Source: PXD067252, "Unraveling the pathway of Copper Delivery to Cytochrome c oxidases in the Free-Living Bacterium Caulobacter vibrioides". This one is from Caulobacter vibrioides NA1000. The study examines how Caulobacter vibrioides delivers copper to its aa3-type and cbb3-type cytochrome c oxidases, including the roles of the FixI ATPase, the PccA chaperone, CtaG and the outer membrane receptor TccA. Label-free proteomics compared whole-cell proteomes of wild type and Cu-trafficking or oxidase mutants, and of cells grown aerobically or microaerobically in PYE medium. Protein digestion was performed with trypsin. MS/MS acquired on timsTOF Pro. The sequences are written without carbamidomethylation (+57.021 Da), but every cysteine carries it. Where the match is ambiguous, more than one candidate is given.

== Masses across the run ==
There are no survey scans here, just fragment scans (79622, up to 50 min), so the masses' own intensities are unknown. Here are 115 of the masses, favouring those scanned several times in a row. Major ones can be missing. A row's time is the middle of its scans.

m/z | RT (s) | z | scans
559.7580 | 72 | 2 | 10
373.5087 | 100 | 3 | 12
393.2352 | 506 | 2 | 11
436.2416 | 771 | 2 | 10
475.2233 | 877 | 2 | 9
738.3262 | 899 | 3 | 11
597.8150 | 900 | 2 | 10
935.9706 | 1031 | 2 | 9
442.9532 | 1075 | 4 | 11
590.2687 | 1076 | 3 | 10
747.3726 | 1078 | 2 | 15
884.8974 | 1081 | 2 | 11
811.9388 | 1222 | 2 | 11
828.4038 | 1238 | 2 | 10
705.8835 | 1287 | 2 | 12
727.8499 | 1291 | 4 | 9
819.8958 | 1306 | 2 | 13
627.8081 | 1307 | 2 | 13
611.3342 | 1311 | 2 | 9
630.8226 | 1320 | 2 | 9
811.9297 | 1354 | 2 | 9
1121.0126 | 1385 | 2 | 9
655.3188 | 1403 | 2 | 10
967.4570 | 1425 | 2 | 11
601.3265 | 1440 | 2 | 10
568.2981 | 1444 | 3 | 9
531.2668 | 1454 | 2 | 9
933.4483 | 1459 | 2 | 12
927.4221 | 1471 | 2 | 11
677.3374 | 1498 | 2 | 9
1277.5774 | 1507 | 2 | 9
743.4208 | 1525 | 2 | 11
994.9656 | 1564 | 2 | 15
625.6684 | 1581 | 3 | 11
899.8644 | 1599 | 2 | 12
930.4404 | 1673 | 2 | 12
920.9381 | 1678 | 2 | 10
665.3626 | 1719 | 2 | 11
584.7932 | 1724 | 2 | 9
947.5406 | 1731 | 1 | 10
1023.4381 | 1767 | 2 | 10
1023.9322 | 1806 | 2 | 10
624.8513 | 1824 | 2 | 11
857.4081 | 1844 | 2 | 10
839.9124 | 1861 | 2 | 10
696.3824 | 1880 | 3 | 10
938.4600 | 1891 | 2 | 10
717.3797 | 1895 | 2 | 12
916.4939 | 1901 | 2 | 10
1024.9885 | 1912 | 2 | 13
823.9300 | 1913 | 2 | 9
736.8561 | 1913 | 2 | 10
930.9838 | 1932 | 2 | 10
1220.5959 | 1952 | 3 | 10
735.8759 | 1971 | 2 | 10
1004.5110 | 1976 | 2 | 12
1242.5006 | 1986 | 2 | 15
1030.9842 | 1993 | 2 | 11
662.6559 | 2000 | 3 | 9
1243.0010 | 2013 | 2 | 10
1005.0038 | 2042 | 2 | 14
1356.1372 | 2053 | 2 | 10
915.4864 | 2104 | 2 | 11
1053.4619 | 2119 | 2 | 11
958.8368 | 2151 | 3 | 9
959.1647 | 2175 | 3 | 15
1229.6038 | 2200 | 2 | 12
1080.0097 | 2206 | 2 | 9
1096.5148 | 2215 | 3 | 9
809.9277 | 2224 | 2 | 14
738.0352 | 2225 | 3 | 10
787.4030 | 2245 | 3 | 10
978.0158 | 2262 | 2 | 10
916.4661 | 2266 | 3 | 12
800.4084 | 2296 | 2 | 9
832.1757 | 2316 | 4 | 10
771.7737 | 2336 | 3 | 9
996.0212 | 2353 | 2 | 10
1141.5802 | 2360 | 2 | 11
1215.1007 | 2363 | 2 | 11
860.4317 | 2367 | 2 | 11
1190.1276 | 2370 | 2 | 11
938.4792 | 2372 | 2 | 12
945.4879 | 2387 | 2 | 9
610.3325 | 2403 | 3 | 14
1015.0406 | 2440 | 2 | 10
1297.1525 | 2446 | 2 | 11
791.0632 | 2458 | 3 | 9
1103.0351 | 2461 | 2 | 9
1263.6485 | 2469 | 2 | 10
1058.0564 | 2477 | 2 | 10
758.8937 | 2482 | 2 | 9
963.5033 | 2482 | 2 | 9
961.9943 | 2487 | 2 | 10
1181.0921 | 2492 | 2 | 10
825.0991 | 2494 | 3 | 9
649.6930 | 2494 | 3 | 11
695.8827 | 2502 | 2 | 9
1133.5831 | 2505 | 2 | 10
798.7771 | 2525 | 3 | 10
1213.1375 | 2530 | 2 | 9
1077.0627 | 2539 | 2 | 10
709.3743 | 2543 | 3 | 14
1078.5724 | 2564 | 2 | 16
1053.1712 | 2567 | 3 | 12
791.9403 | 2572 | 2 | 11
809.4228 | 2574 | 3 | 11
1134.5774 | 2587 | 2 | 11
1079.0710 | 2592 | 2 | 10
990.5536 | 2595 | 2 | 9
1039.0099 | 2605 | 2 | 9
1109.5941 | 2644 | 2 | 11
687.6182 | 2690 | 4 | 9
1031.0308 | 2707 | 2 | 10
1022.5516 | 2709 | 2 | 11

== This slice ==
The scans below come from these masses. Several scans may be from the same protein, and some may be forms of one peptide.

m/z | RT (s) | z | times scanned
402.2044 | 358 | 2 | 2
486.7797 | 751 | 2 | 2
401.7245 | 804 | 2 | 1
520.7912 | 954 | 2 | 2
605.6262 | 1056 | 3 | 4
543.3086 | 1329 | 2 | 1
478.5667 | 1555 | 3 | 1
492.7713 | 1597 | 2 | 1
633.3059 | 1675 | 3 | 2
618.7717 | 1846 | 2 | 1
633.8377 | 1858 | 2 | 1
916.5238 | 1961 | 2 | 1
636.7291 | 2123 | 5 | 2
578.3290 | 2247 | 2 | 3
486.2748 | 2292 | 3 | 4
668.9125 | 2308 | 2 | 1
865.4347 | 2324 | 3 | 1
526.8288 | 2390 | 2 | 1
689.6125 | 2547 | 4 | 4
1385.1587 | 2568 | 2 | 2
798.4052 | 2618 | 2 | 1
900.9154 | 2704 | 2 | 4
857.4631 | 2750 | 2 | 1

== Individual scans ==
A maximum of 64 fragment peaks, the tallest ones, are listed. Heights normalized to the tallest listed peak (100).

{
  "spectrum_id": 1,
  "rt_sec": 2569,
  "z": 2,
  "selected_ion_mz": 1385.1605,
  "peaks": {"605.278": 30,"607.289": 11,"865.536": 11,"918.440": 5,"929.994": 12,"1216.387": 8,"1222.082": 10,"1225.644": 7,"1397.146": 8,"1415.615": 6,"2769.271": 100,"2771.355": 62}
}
Peak identities: y6 at 605.28, y9 at 918.44, y12 at 1225.64, b12 at 1415.62, p at 2769.27
ID: DEQLAQQREDAMEPLPAEIALSDAE
Match probability: 60%
Other candidates: -

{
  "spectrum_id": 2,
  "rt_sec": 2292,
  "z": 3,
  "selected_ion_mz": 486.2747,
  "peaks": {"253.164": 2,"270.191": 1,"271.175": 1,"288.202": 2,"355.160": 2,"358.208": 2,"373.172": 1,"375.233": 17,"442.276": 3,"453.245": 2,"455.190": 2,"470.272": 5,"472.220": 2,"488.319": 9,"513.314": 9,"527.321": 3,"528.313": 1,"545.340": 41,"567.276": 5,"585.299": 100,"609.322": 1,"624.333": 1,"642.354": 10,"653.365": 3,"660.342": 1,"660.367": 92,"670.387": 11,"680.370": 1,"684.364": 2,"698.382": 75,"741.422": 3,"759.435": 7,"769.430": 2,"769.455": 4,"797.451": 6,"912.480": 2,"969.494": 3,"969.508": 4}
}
Peak identities: b2-NH3 at 253.16, b2 at 270.19, y2-NH3 at 271.18, y2 at 288.20, y3-NH3 at 358.21, int(DGLS) at 373.17, y3 at 375.23, a4 at 442.28, b4-NH3 at 453.25, b4 at 470.27, y4 at 488.32, y5-NH3 at 528.31, y5 at 545.34, b5 at 585.30, y6-H2O at 642.35, y6 at 660.37, a6 at 670.39, b6-H2O at 680.37, b6 at 698.38, y7-H2O at 741.42, y7 at 759.44, a7 at 769.46, b7 at 797.45, b8 at 912.48, b9 at 969.49
ID: IRAEDLVDGLSIR
Match probability: 99%
Other candidates: -

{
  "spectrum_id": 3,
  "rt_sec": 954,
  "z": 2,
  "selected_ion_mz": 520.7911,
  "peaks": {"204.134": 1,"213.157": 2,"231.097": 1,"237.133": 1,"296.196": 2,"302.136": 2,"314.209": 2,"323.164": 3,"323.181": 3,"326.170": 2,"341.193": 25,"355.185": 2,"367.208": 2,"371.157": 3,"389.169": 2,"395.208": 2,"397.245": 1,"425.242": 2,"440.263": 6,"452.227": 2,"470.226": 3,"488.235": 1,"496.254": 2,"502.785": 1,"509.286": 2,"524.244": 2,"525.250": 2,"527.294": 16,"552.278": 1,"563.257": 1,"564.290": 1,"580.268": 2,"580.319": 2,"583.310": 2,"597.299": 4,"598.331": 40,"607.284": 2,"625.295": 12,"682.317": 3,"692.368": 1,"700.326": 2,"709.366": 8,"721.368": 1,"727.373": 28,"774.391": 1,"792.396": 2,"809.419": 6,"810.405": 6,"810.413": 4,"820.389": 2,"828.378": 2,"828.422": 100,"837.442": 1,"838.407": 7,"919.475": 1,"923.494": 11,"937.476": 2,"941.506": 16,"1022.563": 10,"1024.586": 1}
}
Peak identities: y2 at 204.13, b2 at 213.16, int(TE) at 231.10, int(VH) at 237.13, b3-H2O at 296.20, int(TEA) at 302.14, b3 at 314.21, y3-H2O at 323.18, y3 at 341.19, y7-H2O 2+ at 355.19, int(TEAS) at 389.17, b4-H2O at 425.24, y4 at 440.26, y5-H2O at 509.29, y5 at 527.29, y6-H2O at 580.32, b6-H2O at 583.31, y6 at 598.33, y7-H2O at 709.37, y7 at 727.37, y8-H2O at 810.41, y8 at 828.42, b8 at 837.44, y9-H2O at 923.49, y9 at 941.51
ID: VLTEASVHGK
Match probability: 99%
Other candidates: -

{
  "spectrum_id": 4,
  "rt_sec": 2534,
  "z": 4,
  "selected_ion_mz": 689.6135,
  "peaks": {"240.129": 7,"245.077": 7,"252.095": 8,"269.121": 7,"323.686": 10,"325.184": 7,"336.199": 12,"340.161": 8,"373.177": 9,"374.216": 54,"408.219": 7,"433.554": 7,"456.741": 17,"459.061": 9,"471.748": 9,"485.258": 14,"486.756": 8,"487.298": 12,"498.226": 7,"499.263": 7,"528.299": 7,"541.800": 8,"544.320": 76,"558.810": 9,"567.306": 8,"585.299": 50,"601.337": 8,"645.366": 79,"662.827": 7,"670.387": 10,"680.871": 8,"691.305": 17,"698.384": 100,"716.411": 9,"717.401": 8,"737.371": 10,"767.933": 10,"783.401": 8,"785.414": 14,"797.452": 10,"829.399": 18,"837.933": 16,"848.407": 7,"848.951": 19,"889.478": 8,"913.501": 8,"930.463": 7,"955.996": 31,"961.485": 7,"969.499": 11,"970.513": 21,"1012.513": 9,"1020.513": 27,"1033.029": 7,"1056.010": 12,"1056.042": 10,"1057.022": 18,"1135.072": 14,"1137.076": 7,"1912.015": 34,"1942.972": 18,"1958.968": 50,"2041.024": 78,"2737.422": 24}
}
Relative to scan 2, this peptide measures about 1298.62 Da heavier. Shared peaks include scan 2's b5, b6, b7 and b9. Moved by the same mass: that scan's y6 to 1958.97 (y18 here).
Peak identities: int(ED) at 245.08, y3 at 374.22, b8 2+ at 456.74, b9 2+ at 485.26, y4 at 487.30, b10 2+ at 541.80, y5 at 544.32, b5 at 585.30, y6 at 645.37, a6 at 670.39, b6 at 698.38, y7 at 716.41, y13 2+ at 737.37, b7 at 797.45, b15 2+ at 848.95, b16-H2O 2+ at 889.48, b17 2+ at 956.00, b9 at 969.50, b18 2+ at 1020.51, b19 2+ at 1056.04, b21 2+ at 1135.07, y18 at 1958.97, y19-NH3 at 2041.02
ID: IRAEDLVDGLSIREEVDEATGIAQR
Match probability: 99%
Other candidates: -

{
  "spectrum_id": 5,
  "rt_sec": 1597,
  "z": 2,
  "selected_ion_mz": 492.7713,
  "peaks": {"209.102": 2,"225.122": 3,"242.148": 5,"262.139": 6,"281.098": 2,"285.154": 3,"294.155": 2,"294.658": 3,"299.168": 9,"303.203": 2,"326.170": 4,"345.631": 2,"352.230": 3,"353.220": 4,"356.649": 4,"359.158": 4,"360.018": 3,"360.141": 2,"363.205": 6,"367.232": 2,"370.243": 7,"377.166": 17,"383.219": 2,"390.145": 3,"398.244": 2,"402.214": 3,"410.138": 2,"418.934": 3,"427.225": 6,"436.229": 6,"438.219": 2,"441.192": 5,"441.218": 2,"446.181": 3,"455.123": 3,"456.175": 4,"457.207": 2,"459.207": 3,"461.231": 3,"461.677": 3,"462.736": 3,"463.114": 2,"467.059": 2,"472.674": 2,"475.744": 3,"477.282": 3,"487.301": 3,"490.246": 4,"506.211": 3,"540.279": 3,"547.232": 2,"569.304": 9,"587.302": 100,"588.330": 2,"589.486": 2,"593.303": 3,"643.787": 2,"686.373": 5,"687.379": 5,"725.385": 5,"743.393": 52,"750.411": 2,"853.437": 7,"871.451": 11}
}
Peak identities: b2-NH3 at 225.12, b2 at 242.15, y2 at 262.14, y5-H2O 2+ at 285.15, y5 2+ at 294.16, b3 at 299.17, int(PIN[Deamidated]) at 326.17, y3-H2O at 359.16, y3-NH3 at 360.14, int(GVPI) at 367.23, a4 at 370.24, y3 at 377.17, b4 at 398.24, y8-H2O 2+ at 427.23, y8 2+ at 436.23, b5-H2O at 477.28, y4 at 490.25, y5 at 587.30, y6 at 686.37, y7-H2O at 725.39, y7 at 743.39, y8-H2O at 853.44, y8 at 871.45
ID: LQGVPIN[Deamidated]DK
Match probability: 99%
Other candidates: -

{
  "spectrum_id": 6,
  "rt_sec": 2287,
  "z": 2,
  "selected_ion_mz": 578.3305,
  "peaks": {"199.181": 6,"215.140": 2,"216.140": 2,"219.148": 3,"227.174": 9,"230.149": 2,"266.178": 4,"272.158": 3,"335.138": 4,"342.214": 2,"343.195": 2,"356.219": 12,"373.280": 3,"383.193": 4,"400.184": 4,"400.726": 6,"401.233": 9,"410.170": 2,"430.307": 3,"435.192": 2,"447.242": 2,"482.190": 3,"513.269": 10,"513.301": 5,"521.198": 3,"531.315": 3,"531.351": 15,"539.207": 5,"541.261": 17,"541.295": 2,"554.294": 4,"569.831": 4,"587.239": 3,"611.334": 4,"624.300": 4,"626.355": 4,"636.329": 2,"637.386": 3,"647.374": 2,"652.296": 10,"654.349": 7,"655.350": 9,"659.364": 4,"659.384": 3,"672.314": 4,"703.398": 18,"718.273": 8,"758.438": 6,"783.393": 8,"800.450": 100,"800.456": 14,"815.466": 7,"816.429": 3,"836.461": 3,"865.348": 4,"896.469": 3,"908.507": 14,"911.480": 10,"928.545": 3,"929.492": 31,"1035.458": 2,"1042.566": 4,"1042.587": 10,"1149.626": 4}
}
Peak identities: a2 at 199.18, b2 at 227.17, y5 2+ at 266.18, int(TGL) at 272.16, y7-H2O 2+ at 343.20, b3 at 356.22, y3 at 373.28, y8 2+ at 400.73, y4 at 430.31, y5 at 531.35, int(PGDTGL) at 541.26, p-NH3 2+ at 569.83, y7 at 703.40, b8 at 783.39, y8 at 800.45, b9 at 896.47, y9-H2O at 911.48, y9 at 929.49, y10 at 1042.59
ID: ILEPGDTGLIK
Match probability: 90%
Other candidates: -

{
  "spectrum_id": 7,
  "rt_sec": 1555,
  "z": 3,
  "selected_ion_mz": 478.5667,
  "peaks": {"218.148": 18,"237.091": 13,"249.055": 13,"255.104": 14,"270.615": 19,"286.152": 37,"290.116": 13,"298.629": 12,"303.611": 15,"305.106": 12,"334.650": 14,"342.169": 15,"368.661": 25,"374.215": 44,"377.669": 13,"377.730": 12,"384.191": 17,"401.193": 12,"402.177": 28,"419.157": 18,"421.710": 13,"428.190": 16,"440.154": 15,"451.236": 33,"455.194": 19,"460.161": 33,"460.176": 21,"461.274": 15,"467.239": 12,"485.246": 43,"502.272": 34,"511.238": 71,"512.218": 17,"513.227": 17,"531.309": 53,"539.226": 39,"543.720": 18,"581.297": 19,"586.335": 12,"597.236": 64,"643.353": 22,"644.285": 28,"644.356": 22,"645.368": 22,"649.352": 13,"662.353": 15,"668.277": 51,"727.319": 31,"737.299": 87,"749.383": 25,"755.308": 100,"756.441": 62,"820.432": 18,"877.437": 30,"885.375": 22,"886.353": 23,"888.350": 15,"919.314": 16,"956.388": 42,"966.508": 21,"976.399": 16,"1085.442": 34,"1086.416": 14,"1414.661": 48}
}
Peak identities: y2 at 218.15, b3-H2O at 255.10, b5-NH3 2+ at 270.62, int(ASM) at 290.12, b6-H2O 2+ at 298.63, b8-H2O 2+ at 377.67, b4-H2O at 402.18, int(SMAE) at 419.16, y5 at 531.31, b5-H2O at 539.23, b11-NH3 2+ at 543.72, y11 2+ at 581.30, b6-NH3 at 597.24, b13 2+ at 644.29, y6 at 662.35, b7-NH3 at 668.28, y7 at 749.38, b8-NH3 at 755.31, y8 at 820.43, y9 at 877.44, b9-H2O at 885.38, b9-NH3 at 886.35, b10-H2O at 956.39, b11-H2O at 1085.44, b11-NH3 at 1086.42
ID: QSGFHGASMAEIAK
Match probability: 99%
Other candidates: -

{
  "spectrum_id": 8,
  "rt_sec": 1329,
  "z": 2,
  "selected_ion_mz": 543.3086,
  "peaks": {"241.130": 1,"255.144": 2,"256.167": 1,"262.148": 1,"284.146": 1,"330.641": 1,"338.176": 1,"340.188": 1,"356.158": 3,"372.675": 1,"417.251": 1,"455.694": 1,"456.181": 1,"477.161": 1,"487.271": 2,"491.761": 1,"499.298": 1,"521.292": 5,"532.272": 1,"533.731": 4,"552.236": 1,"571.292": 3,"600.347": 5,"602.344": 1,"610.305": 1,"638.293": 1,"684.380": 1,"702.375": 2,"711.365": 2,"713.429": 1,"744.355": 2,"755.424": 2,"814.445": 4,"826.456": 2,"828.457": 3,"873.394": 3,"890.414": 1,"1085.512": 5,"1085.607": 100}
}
Peak identities: b2-NH3 at 241.13, y2-NH3 at 255.14, b3-NH3 at 356.16, y5 at 499.30, y6 at 600.35, y7 at 713.43, b8 at 814.45, y8 at 828.46, p at 1085.61
ID: TRDITGGLPR
Match probability: 90%
Other candidates: -

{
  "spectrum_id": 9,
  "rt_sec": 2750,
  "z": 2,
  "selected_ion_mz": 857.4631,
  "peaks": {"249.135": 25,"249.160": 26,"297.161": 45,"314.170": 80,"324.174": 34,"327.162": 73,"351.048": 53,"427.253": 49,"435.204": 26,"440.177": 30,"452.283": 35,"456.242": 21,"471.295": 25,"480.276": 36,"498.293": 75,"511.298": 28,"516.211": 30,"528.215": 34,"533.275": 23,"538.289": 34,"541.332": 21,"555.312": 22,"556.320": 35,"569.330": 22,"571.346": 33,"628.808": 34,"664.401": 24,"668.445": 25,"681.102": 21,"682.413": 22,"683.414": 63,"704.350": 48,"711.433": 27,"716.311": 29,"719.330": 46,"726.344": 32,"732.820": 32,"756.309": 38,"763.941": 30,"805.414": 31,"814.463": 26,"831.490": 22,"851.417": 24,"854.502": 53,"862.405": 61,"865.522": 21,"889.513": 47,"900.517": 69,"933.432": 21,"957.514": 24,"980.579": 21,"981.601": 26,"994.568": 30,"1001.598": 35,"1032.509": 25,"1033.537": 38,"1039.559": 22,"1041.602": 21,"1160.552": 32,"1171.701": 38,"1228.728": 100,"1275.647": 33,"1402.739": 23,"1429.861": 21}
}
Peak identities: b3 at 314.17, b4 at 427.25, y3 at 435.20, b5-H2O at 480.28, b5 at 498.29, a6 at 541.33, b6 at 569.33, b7-H2O at 664.40, b7 at 682.41, y7 at 862.41, y8 at 933.43, b10 at 980.58, y9 at 1032.51
ID: EAIIAAIVAQDLAEMR
Match probability: 99%
Other candidates: -

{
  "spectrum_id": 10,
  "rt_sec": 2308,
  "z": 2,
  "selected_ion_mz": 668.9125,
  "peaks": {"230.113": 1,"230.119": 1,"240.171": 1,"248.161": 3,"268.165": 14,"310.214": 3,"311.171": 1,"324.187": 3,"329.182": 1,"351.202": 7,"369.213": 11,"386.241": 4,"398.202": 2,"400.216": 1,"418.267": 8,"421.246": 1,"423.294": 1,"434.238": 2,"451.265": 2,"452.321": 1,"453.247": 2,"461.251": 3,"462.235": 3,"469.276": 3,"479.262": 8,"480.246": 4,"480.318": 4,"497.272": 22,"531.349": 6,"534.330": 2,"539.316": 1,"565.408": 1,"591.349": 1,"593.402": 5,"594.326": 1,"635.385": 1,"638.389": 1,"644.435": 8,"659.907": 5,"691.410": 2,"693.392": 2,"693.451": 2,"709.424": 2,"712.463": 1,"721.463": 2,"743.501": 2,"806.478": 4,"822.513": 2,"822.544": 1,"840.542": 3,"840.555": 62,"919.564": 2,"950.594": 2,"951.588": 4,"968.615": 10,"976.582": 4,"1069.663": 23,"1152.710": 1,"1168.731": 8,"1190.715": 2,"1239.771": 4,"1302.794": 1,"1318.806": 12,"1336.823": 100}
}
Peak identities: int(TQ) at 230.11, a3 at 240.17, y2 at 248.16, b3 at 268.17, int(PVL) at 310.21, int(VTQ-H2O) at 311.17, int(VTQ) at 329.18, b4-H2O at 351.20, b4 at 369.21, int(AVTQ) at 400.22, y4 at 418.27, int(PVLL) at 423.29, a5 at 469.28, b5-H2O at 479.26, b5-NH3 at 480.25, int(PVLLG) at 480.32, b5 at 497.27, y5 at 531.35, int(PVLLGI) at 593.40, b6 at 594.33, y6 at 644.44, p-H2O 2+ at 659.91, b7 at 693.39, y7 at 743.50, b8 at 806.48, y8-H2O at 822.54, y8 at 840.56, b9 at 919.56, y9-NH3 at 951.59, y9 at 968.62, b10 at 976.58, y10 at 1069.66, y11 at 1168.73, b12 at 1190.72, y12 at 1239.77, p at 1336.82
ID: PAVTQPVLLGITK
Match probability: 99%
Other candidates: -

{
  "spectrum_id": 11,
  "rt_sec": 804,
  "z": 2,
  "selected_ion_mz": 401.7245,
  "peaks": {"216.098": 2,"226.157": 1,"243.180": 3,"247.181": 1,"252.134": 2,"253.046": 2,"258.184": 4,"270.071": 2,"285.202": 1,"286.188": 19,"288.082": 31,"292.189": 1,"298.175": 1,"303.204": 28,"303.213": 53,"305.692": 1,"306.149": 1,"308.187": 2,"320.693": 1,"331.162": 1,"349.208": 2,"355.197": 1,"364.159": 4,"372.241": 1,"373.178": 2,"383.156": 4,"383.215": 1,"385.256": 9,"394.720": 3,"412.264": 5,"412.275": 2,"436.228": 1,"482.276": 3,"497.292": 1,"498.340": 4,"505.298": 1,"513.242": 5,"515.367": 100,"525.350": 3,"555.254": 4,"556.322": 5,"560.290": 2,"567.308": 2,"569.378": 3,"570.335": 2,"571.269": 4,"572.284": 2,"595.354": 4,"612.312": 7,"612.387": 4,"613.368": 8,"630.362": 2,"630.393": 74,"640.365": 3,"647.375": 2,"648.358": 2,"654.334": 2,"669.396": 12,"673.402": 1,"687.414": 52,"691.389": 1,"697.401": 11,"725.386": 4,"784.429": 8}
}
Peak identities: y4 2+ at 258.18, b3-H2O at 270.07, y2-H2O at 285.20, y2-NH3 at 286.19, b3 at 288.08, y2 at 303.21, b4-H2O at 383.16, y3-NH3 at 385.26, y4-NH3 at 498.34, y4 at 515.37, y5-H2O at 612.39, y5-NH3 at 613.37, y5 at 630.39, y6-H2O at 669.40, y6 at 687.41
ID: DGDLVKR
Match probability: 98%
Other candidates: -

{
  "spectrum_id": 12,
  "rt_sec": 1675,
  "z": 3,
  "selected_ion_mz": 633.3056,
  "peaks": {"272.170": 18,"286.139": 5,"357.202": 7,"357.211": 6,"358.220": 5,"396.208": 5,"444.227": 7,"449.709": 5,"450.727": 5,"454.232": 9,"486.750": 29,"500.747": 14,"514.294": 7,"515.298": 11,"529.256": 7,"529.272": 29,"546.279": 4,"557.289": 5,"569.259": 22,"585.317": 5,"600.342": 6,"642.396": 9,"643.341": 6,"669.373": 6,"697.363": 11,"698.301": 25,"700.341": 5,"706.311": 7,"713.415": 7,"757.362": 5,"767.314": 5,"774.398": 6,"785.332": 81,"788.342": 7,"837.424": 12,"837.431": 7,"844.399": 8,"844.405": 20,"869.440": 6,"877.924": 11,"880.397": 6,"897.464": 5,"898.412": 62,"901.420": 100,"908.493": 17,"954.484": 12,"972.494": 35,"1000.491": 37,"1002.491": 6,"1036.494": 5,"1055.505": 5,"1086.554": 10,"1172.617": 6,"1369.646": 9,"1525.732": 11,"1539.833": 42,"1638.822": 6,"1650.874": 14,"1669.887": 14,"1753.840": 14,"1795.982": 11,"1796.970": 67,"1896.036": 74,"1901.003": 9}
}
Peak identities: int(GVLS) at 357.21, y8 2+ at 449.71, y4 at 454.23, b10 2+ at 500.75, b5 at 529.27, b11 2+ at 557.29, y5 at 569.26, a7 at 669.37, b7 at 697.36, y6 at 698.30, y7-H2O at 767.31, y7 at 785.33, b9-CH4SO at 837.42, b8 at 844.40, y8-H2O at 880.40, y8 at 898.41, b9 at 901.42, a10 at 972.49, b10 at 1000.49, y10-H2O at 1036.49, y13 at 1369.65, y14 at 1525.73, y15 at 1638.82, y16 at 1753.84
ID: GSDLRPAM[Oxidation]GVLSEDGSYK
Match probability: 99%
Other candidates: -

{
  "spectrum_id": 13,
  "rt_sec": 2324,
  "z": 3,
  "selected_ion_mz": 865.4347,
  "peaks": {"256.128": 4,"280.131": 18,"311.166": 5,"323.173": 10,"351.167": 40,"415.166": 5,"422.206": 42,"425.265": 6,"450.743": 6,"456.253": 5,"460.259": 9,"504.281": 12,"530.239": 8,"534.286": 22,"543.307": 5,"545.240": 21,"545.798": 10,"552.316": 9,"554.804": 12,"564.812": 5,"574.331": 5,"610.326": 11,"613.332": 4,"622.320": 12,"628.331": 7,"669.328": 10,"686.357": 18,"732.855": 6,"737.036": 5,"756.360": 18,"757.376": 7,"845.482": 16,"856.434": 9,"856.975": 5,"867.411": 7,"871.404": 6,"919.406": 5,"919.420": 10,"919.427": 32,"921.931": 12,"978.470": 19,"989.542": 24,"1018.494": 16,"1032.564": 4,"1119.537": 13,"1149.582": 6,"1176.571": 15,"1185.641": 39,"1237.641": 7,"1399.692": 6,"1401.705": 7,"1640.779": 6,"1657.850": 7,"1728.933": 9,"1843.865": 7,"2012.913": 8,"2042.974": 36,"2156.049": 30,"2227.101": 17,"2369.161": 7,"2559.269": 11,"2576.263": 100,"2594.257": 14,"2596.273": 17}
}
Peak identities: b3-NH3 at 280.13, b4-NH3 at 351.17, b5-NH3 at 422.21, y3 at 425.27, b6 at 552.32, b7-NH3 at 622.32, y5 at 669.33, y6 at 756.36, y15 2+ at 871.40, y7 at 919.43, y16 2+ at 921.93, y17 2+ at 978.47, y8 at 1018.49, y9 at 1119.54, y21 2+ at 1149.58, y10 at 1176.57, b13-H2O at 1237.64, b14-NH3 at 1401.71, y14 at 1640.78, b17-H2O at 1657.85, y18 at 2042.97, y19 at 2156.05, y20 at 2227.10, y22 at 2369.16
ID: QPAAALSLTTATEYGTVYSEDHLR
Match probability: 99%
Other candidates: -

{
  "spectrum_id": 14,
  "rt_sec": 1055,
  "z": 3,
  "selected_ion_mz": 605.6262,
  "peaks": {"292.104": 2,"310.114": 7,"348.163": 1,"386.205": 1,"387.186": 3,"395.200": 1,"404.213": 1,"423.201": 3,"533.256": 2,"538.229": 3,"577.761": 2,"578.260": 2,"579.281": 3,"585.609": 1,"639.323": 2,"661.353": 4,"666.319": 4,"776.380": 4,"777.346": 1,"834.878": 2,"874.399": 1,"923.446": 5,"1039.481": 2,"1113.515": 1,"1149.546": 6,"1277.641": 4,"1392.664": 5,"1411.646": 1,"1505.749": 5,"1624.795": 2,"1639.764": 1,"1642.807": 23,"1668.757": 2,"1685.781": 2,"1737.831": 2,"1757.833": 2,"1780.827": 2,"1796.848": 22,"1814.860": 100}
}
Peak identities: b3-H2O at 292.10, b3 at 310.11, y3-H2O at 386.21, y3-NH3 at 387.19, y3 at 404.21, b4 at 423.20, y4 at 533.26, b5 at 538.23, b10 2+ at 577.76, b10 2+ isotope at 578.26, y10 2+ at 639.32, y5 at 661.35, b6 at 666.32, y6 at 776.38, b14 2+ at 834.88, b8-H2O at 874.40, y7 at 923.45, b9 at 1039.48, y9 at 1149.55, y10 at 1277.64, y11 at 1392.66, b12 at 1411.65, y12 at 1505.75, y13-H2O at 1624.80, y13 at 1642.81, b14 at 1668.76, y14 at 1757.83, p at 1814.86
ID: GDHLDKPEFDKEQEK
Match probability: 99%
Other candidates: -

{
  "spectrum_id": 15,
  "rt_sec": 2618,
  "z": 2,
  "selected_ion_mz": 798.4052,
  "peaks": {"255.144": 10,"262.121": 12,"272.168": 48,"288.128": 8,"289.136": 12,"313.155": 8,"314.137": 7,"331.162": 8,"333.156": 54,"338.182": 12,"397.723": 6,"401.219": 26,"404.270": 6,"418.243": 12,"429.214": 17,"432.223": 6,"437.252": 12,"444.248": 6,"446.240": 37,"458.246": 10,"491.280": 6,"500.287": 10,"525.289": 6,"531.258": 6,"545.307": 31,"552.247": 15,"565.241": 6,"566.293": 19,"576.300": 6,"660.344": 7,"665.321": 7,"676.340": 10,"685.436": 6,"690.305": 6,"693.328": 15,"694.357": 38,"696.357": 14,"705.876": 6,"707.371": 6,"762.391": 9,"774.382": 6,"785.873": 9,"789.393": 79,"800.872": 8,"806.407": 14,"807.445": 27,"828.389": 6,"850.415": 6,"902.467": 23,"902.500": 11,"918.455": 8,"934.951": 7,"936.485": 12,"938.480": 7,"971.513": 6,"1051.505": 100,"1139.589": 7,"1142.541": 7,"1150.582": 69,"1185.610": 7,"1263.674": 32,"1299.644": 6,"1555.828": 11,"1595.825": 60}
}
Peak identities: int(NF) at 262.12, b3 at 333.16, y2 at 338.18, b4-NH3 at 429.21, y3 at 437.25, b4 at 446.24, b5 at 545.31, y4 at 566.29, b6 at 660.34, y5-H2O at 676.34, y5 at 694.36, y11 2+ at 705.88, b7 at 789.39, y6 at 807.45, b8 at 902.47, y7-H2O at 918.46, y7 at 936.49, y8 at 1051.51, b10-NH3 at 1142.54, y9 at 1150.58, y10 at 1263.67, p at 1595.83
ID: ANFLVDEIQEVYR
Match probability: 99%
Other candidates: -

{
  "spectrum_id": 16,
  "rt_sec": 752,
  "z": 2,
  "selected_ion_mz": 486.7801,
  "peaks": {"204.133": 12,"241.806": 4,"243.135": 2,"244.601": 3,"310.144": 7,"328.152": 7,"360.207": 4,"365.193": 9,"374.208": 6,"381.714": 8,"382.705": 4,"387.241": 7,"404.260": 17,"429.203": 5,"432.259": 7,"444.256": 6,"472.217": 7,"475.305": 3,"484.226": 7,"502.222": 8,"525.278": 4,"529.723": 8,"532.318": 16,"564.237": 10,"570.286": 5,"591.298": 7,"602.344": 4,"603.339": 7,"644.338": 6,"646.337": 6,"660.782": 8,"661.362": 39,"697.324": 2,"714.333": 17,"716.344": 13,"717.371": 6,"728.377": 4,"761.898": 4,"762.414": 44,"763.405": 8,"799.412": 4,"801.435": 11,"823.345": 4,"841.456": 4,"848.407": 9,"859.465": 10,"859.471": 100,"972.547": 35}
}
Peak identities: int(PTE) at 328.15, y7 2+ at 381.71, y3-NH3 at 387.24, y3 at 404.26, y4 at 475.31, y5 at 532.32, y6-NH3 at 644.34, y6 at 661.36, y7 at 762.41, y8-H2O at 841.46, y8 at 859.47, p at 972.55
ID: IPTEGAKTR
Match probability: 99%
Other candidates: -

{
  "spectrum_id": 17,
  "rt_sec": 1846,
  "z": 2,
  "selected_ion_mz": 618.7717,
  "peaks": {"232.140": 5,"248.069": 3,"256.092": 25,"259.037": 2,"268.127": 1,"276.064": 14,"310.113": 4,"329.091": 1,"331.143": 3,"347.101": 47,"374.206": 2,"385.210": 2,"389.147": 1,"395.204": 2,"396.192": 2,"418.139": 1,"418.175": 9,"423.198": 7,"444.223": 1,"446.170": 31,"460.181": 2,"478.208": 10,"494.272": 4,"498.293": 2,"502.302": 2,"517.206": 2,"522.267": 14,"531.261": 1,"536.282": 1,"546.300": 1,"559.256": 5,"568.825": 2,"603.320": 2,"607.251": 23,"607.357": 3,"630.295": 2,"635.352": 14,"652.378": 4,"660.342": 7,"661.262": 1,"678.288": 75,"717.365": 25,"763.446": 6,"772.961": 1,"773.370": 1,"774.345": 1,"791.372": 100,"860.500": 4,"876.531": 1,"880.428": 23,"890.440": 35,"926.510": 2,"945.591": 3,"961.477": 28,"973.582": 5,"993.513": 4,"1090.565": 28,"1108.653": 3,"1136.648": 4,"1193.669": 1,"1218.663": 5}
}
Peak identities: y2 at 232.14, a2 at 248.07, b2 at 276.06, b3-H2O at 329.09, int(CAV) at 331.14, b3 at 347.10, y7 2+ at 396.19, a4 at 418.18, b4 at 446.17, y4 at 478.21, a5 at 531.26, b5 at 559.26, y5 at 607.25, b6 at 630.30, y6-NH3 at 661.26, y6 at 678.29, y7-NH3 at 774.35, y7 at 791.37, y8 at 890.44, y9 at 961.48
ID: DCAVIAEMDGR
Match probability: 99%
Other candidates: -
Probably co-isolated: HGDIVLKPLYGGGGSGVAR (3+), giving b3 at 310.11, b4 at 423.20, b5 at 522.27, y6 at 546.30, y7 at 603.32, b6 at 635.35, y8 at 660.34, y9 at 717.37, b7 at 763.45, b8 at 860.50, y10 at 880.43, b9 at 973.58, y11 at 993.51, y12 at 1090.57, b10 at 1136.65, b11 at 1193.67, y13 at 1218.66

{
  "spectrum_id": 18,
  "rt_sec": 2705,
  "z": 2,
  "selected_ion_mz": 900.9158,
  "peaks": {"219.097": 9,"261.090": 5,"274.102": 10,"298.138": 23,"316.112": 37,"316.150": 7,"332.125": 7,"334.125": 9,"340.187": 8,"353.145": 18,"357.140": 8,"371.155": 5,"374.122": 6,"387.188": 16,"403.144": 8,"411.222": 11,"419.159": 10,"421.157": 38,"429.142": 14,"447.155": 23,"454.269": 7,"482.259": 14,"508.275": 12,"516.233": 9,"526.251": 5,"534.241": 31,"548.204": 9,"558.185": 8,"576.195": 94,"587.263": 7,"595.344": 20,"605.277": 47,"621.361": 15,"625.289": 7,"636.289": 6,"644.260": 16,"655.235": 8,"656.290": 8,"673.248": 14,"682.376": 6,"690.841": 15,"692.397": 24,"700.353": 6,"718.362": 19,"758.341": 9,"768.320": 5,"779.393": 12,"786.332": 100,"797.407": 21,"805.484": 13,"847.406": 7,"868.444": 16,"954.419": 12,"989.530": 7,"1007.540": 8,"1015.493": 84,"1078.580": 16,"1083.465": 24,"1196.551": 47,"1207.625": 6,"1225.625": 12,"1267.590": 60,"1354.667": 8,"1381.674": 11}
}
Peak identities: y2 at 219.10, int(ME) at 261.09, int(SDA) at 274.10, int(PAE) at 298.14, b3 at 316.11, int(LSD) at 316.15, int(AME) at 332.13, y3 at 334.13, int(EPL) at 340.19, int(ALSD) at 387.19, y4-H2O at 403.14, int(LPAE) at 411.22, a4 at 419.16, y4 at 421.16, b4-H2O at 429.14, b4 at 447.16, int(PAEIA) at 482.26, int(PLPAE) at 508.28, y5-H2O at 516.23, y5 at 534.24, a5 at 548.20, b5-H2O at 558.19, b5 at 576.20, y6-H2O at 587.26, int(PAEIAL) at 595.34, y6 at 605.28, int(PLPAEI) at 621.36, b6-H2O at 655.24, b6 at 673.25, y7-H2O at 700.35, y7 at 718.36, a7 at 758.34, b7-H2O at 768.32, b7 at 786.33, y8 at 847.41, b9 at 954.42, y10 at 1015.49, b10 at 1083.47, b11 at 1196.55, y12-H2O at 1207.63, y12 at 1225.63, b12 at 1267.59, y13 at 1354.67
ID: EDAMEPLPAEIALSDAE
Match probability: 99%
Other candidates: -

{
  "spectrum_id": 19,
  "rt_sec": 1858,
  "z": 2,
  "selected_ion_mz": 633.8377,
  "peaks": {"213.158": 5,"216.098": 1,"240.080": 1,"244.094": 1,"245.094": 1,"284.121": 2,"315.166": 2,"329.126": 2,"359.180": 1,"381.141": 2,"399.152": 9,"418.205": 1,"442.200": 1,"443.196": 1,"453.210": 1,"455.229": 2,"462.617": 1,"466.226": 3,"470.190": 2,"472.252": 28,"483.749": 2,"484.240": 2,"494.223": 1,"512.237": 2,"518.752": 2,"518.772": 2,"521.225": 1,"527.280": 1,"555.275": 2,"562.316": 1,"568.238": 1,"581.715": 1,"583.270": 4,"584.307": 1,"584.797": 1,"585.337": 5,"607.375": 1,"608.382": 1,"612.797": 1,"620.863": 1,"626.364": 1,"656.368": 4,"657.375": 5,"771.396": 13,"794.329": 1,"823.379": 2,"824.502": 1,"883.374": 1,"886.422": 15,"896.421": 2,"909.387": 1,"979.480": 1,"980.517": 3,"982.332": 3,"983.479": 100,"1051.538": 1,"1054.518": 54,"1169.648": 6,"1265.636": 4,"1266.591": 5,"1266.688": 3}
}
Peak identities: b2 at 213.16, int(APDD) at 399.15, y4-NH3 at 455.23, y4 at 472.25, int(PDDAL) at 512.24, y10-H2O 2+ at 518.75, y11 2+ at 584.31, y5 at 585.34, y6 at 656.37, y7 at 771.40, y8 at 886.42, y9 at 983.48, y10 at 1054.52
ID: VLAPDDALPAER
Match probability: 99%
Other candidates: -

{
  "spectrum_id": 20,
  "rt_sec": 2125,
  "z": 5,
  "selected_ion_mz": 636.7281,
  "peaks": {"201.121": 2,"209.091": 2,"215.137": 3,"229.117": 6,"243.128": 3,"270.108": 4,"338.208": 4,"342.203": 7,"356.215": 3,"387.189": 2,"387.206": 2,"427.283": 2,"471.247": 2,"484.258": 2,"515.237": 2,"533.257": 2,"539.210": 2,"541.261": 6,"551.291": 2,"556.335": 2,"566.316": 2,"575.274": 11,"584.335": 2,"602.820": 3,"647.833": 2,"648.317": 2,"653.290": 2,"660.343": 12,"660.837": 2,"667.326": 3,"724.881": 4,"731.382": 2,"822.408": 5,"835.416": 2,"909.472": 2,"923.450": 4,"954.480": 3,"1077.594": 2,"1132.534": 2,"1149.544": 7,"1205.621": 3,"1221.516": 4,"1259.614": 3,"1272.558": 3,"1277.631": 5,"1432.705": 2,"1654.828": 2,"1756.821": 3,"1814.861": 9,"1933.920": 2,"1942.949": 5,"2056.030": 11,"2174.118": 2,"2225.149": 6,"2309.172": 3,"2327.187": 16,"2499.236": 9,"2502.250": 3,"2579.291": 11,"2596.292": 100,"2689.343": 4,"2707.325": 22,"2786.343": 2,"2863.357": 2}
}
Compared with scan 14, this peptide measures about 1364.75 Da heavier. Recurring here: scan 14's y4, y7, y9 and y10.
Peak identities: a2 at 201.12, b2 at 229.12, int(PGD) at 270.11, int(EIL-H2O) at 338.21, b3 at 342.20, int(EIL) at 356.22, y3-NH3 at 387.19, y4 at 533.26, int(PGDTGL) at 541.26, a5 at 556.34, b5-H2O at 566.32, y9 2+ at 575.27, b5 at 584.34, y16 3+ at 648.32, b8-H2O at 835.42, y7 at 923.45, b9 at 954.48, y9 at 1149.54, y10-H2O at 1259.61, y10 at 1277.63, y15 at 1814.86, y16 at 1942.95, y17 at 2056.03, y20-H2O at 2309.17, y20 at 2327.19, y22 at 2499.24, b23-NH3 at 2502.25, y23-NH3 at 2579.29, y23 at 2596.29, y24-H2O at 2707.33
ID: VEILEPGDTGLIKGDHLDKPEFDKEQEK
Match probability: 90%
Other candidates: -

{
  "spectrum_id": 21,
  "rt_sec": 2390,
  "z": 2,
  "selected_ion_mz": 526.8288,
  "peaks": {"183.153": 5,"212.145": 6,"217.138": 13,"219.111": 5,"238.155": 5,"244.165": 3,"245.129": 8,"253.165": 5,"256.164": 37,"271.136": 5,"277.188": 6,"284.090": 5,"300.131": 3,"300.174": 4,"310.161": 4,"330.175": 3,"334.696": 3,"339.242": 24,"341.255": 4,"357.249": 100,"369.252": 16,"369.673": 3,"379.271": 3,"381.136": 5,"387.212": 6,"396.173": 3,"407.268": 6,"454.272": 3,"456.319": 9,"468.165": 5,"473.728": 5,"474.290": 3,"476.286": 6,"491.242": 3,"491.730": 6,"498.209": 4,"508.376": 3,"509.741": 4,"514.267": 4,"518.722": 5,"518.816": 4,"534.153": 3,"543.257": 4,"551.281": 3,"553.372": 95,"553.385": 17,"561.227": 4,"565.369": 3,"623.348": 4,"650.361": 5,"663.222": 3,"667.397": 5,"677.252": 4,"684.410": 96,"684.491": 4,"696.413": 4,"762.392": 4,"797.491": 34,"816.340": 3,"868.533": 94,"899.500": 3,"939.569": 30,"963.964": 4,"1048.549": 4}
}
Peak identities: b3-H2O at 238.16, b3 at 256.16, y5 2+ at 277.19, y3-H2O at 339.24, a4 at 341.26, y3 at 357.25, b4 at 369.25, int(PVPI) at 407.27, y4 at 456.32, y5 at 553.37, y6 at 684.41, b7 at 696.41, y7 at 797.49, y8 at 868.53, y9 at 939.57
ID: LAALMPVPIK
Match probability: 99%
Other candidates: -

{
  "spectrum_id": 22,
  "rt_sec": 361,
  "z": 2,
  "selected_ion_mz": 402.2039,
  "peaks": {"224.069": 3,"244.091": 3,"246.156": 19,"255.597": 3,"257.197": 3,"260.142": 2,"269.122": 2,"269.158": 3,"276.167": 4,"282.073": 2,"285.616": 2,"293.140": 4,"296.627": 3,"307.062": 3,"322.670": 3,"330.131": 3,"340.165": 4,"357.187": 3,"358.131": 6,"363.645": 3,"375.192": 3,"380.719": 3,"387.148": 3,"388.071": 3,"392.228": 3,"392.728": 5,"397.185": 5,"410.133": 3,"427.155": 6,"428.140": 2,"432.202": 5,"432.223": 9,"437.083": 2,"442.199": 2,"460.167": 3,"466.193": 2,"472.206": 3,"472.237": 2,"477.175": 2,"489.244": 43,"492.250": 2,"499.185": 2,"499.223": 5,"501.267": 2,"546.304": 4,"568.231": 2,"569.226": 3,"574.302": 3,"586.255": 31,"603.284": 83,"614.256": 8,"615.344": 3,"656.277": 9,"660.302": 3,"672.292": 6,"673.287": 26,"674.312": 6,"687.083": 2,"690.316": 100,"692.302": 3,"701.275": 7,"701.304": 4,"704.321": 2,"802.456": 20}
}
Peak identities: int(GGE) at 244.09, y2 at 246.16, y6-H2O 2+ at 293.14, y3-H2O at 357.19, y3 at 375.19, y4 at 432.22, y5-NH3 at 472.21, y5 at 489.24, y6-NH3 at 586.26, y6 at 603.28, y7-NH3 at 673.29, y7 at 690.32
ID: LSNGGEAR
Match probability: 99%
Other candidates: -

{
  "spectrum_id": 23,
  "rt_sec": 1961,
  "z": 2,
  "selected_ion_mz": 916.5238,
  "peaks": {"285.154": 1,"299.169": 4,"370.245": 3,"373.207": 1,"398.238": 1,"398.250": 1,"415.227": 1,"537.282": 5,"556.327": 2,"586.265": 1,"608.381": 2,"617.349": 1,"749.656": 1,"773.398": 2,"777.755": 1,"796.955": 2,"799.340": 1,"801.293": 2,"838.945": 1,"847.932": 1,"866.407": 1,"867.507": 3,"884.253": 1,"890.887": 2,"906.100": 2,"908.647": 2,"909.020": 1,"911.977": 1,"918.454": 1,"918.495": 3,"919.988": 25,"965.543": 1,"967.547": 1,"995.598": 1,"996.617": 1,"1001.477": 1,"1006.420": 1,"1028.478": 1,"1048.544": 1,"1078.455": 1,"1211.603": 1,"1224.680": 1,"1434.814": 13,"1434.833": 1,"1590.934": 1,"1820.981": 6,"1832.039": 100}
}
Against scan 5, this peptide measures about 847.51 Da heavier. The peaks in common include that scan's b3 and b4. Moved by the same mass: scan 5's y3 to 1224.68 (y10 here), y5 to 1434.81 (y12 here).
Peak identities: b3 at 299.17, y3-NH3 at 370.25, b4 at 398.24, b6 at 608.38, y7 at 867.51, b9 at 965.54, y8 at 995.60, y10 at 1224.68, y12 at 1434.81, p at 1832.04
ID: LQGVPINDKHIETIVR
Match probability: 90%
Other candidates: -

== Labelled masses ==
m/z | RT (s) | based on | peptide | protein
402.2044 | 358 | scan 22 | LSNGGEAR | rpoC
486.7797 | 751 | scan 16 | IPTEGAKTR | rpoC
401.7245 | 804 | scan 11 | DGDLVKR | rpoC
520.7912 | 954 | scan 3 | VLTEASVHGK | rpoC
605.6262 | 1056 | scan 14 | GDHLDKPEFDKEQEK | rpoC
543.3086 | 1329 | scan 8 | TRDITGGLPR | rpoC
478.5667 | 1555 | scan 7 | QSGFHGASMAEIAK | tipR
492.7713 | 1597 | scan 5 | LQGVPIN[Deamidated]DK | rpoC
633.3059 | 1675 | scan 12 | GSDLRPAM[Oxidation]GVLSEDGSYK | rpoC
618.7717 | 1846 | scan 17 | DCAVIAEMDGR | rpoC
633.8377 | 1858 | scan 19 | VLAPDDALPAER | GntR-family transcriptional regulator (A0A0H3C5X5)
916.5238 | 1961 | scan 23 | LQGVPINDKHIETIVR | rpoC
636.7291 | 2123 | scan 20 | VEILEPGDTGLIKGDHLDKPEFDKEQEK | rpoC
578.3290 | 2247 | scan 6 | ILEPGDTGLIK | rpoC
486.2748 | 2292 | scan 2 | IRAEDLVDGLSIR | rpoC
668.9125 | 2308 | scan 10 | PAVTQPVLLGITK | rpoC
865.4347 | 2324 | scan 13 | QPAAALSLTTATEYGTVYSEDHLR | Low-specificity L-threonine aldolase (A0A0H3CBP0)
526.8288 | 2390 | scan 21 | LAALMPVPIK | Low-specificity L-threonine aldolase (A0A0H3CBP0)
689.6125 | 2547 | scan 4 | IRAEDLVDGLSIREEVDEATGIAQR | rpoC
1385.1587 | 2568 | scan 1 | DEQLAQQREDAMEPLPAEIALSDAE (uncertain) | rpoC, if the peptide is right
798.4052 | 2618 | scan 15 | ANFLVDEIQEVYR | rpoC
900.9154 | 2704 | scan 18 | EDAMEPLPAEIALSDAE | rpoC
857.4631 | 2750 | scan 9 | EAIIAAIVAQDLAEMR | tipR

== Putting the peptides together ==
- Scans 2, 3, 4, 5, 6, 8, 10, 11, 12, 14, 15, 16, 17, 18, 20, 22 and 23: 17 peptides of DNA-directed RNA polymerase subunit beta' (rpoC, Q9AAU1). These scans cover residues 1000-1006, 1028-1052, 1063-1080, 1082-1089, 1115-1131, 1143-1153, 1226-1254, 1260-1287, 1295-1307, 1327-1336 and 1380-1396 of its 1396 residues. Scan 1 may belong here too.
- Scans 7 and 9: 2 peptides of Transcriptional regulator TipR (tipR, A0A0H3C6G9). These scans cover residues 35-48 and 65-80 of its 204 residues.
- Scans 13 and 21: 2 peptides of Low-specificity L-threonine aldolase (CCNA_03190, A0A0H3CBP0). These scans cover residues 138-161 and 276-285 of its 344 residues.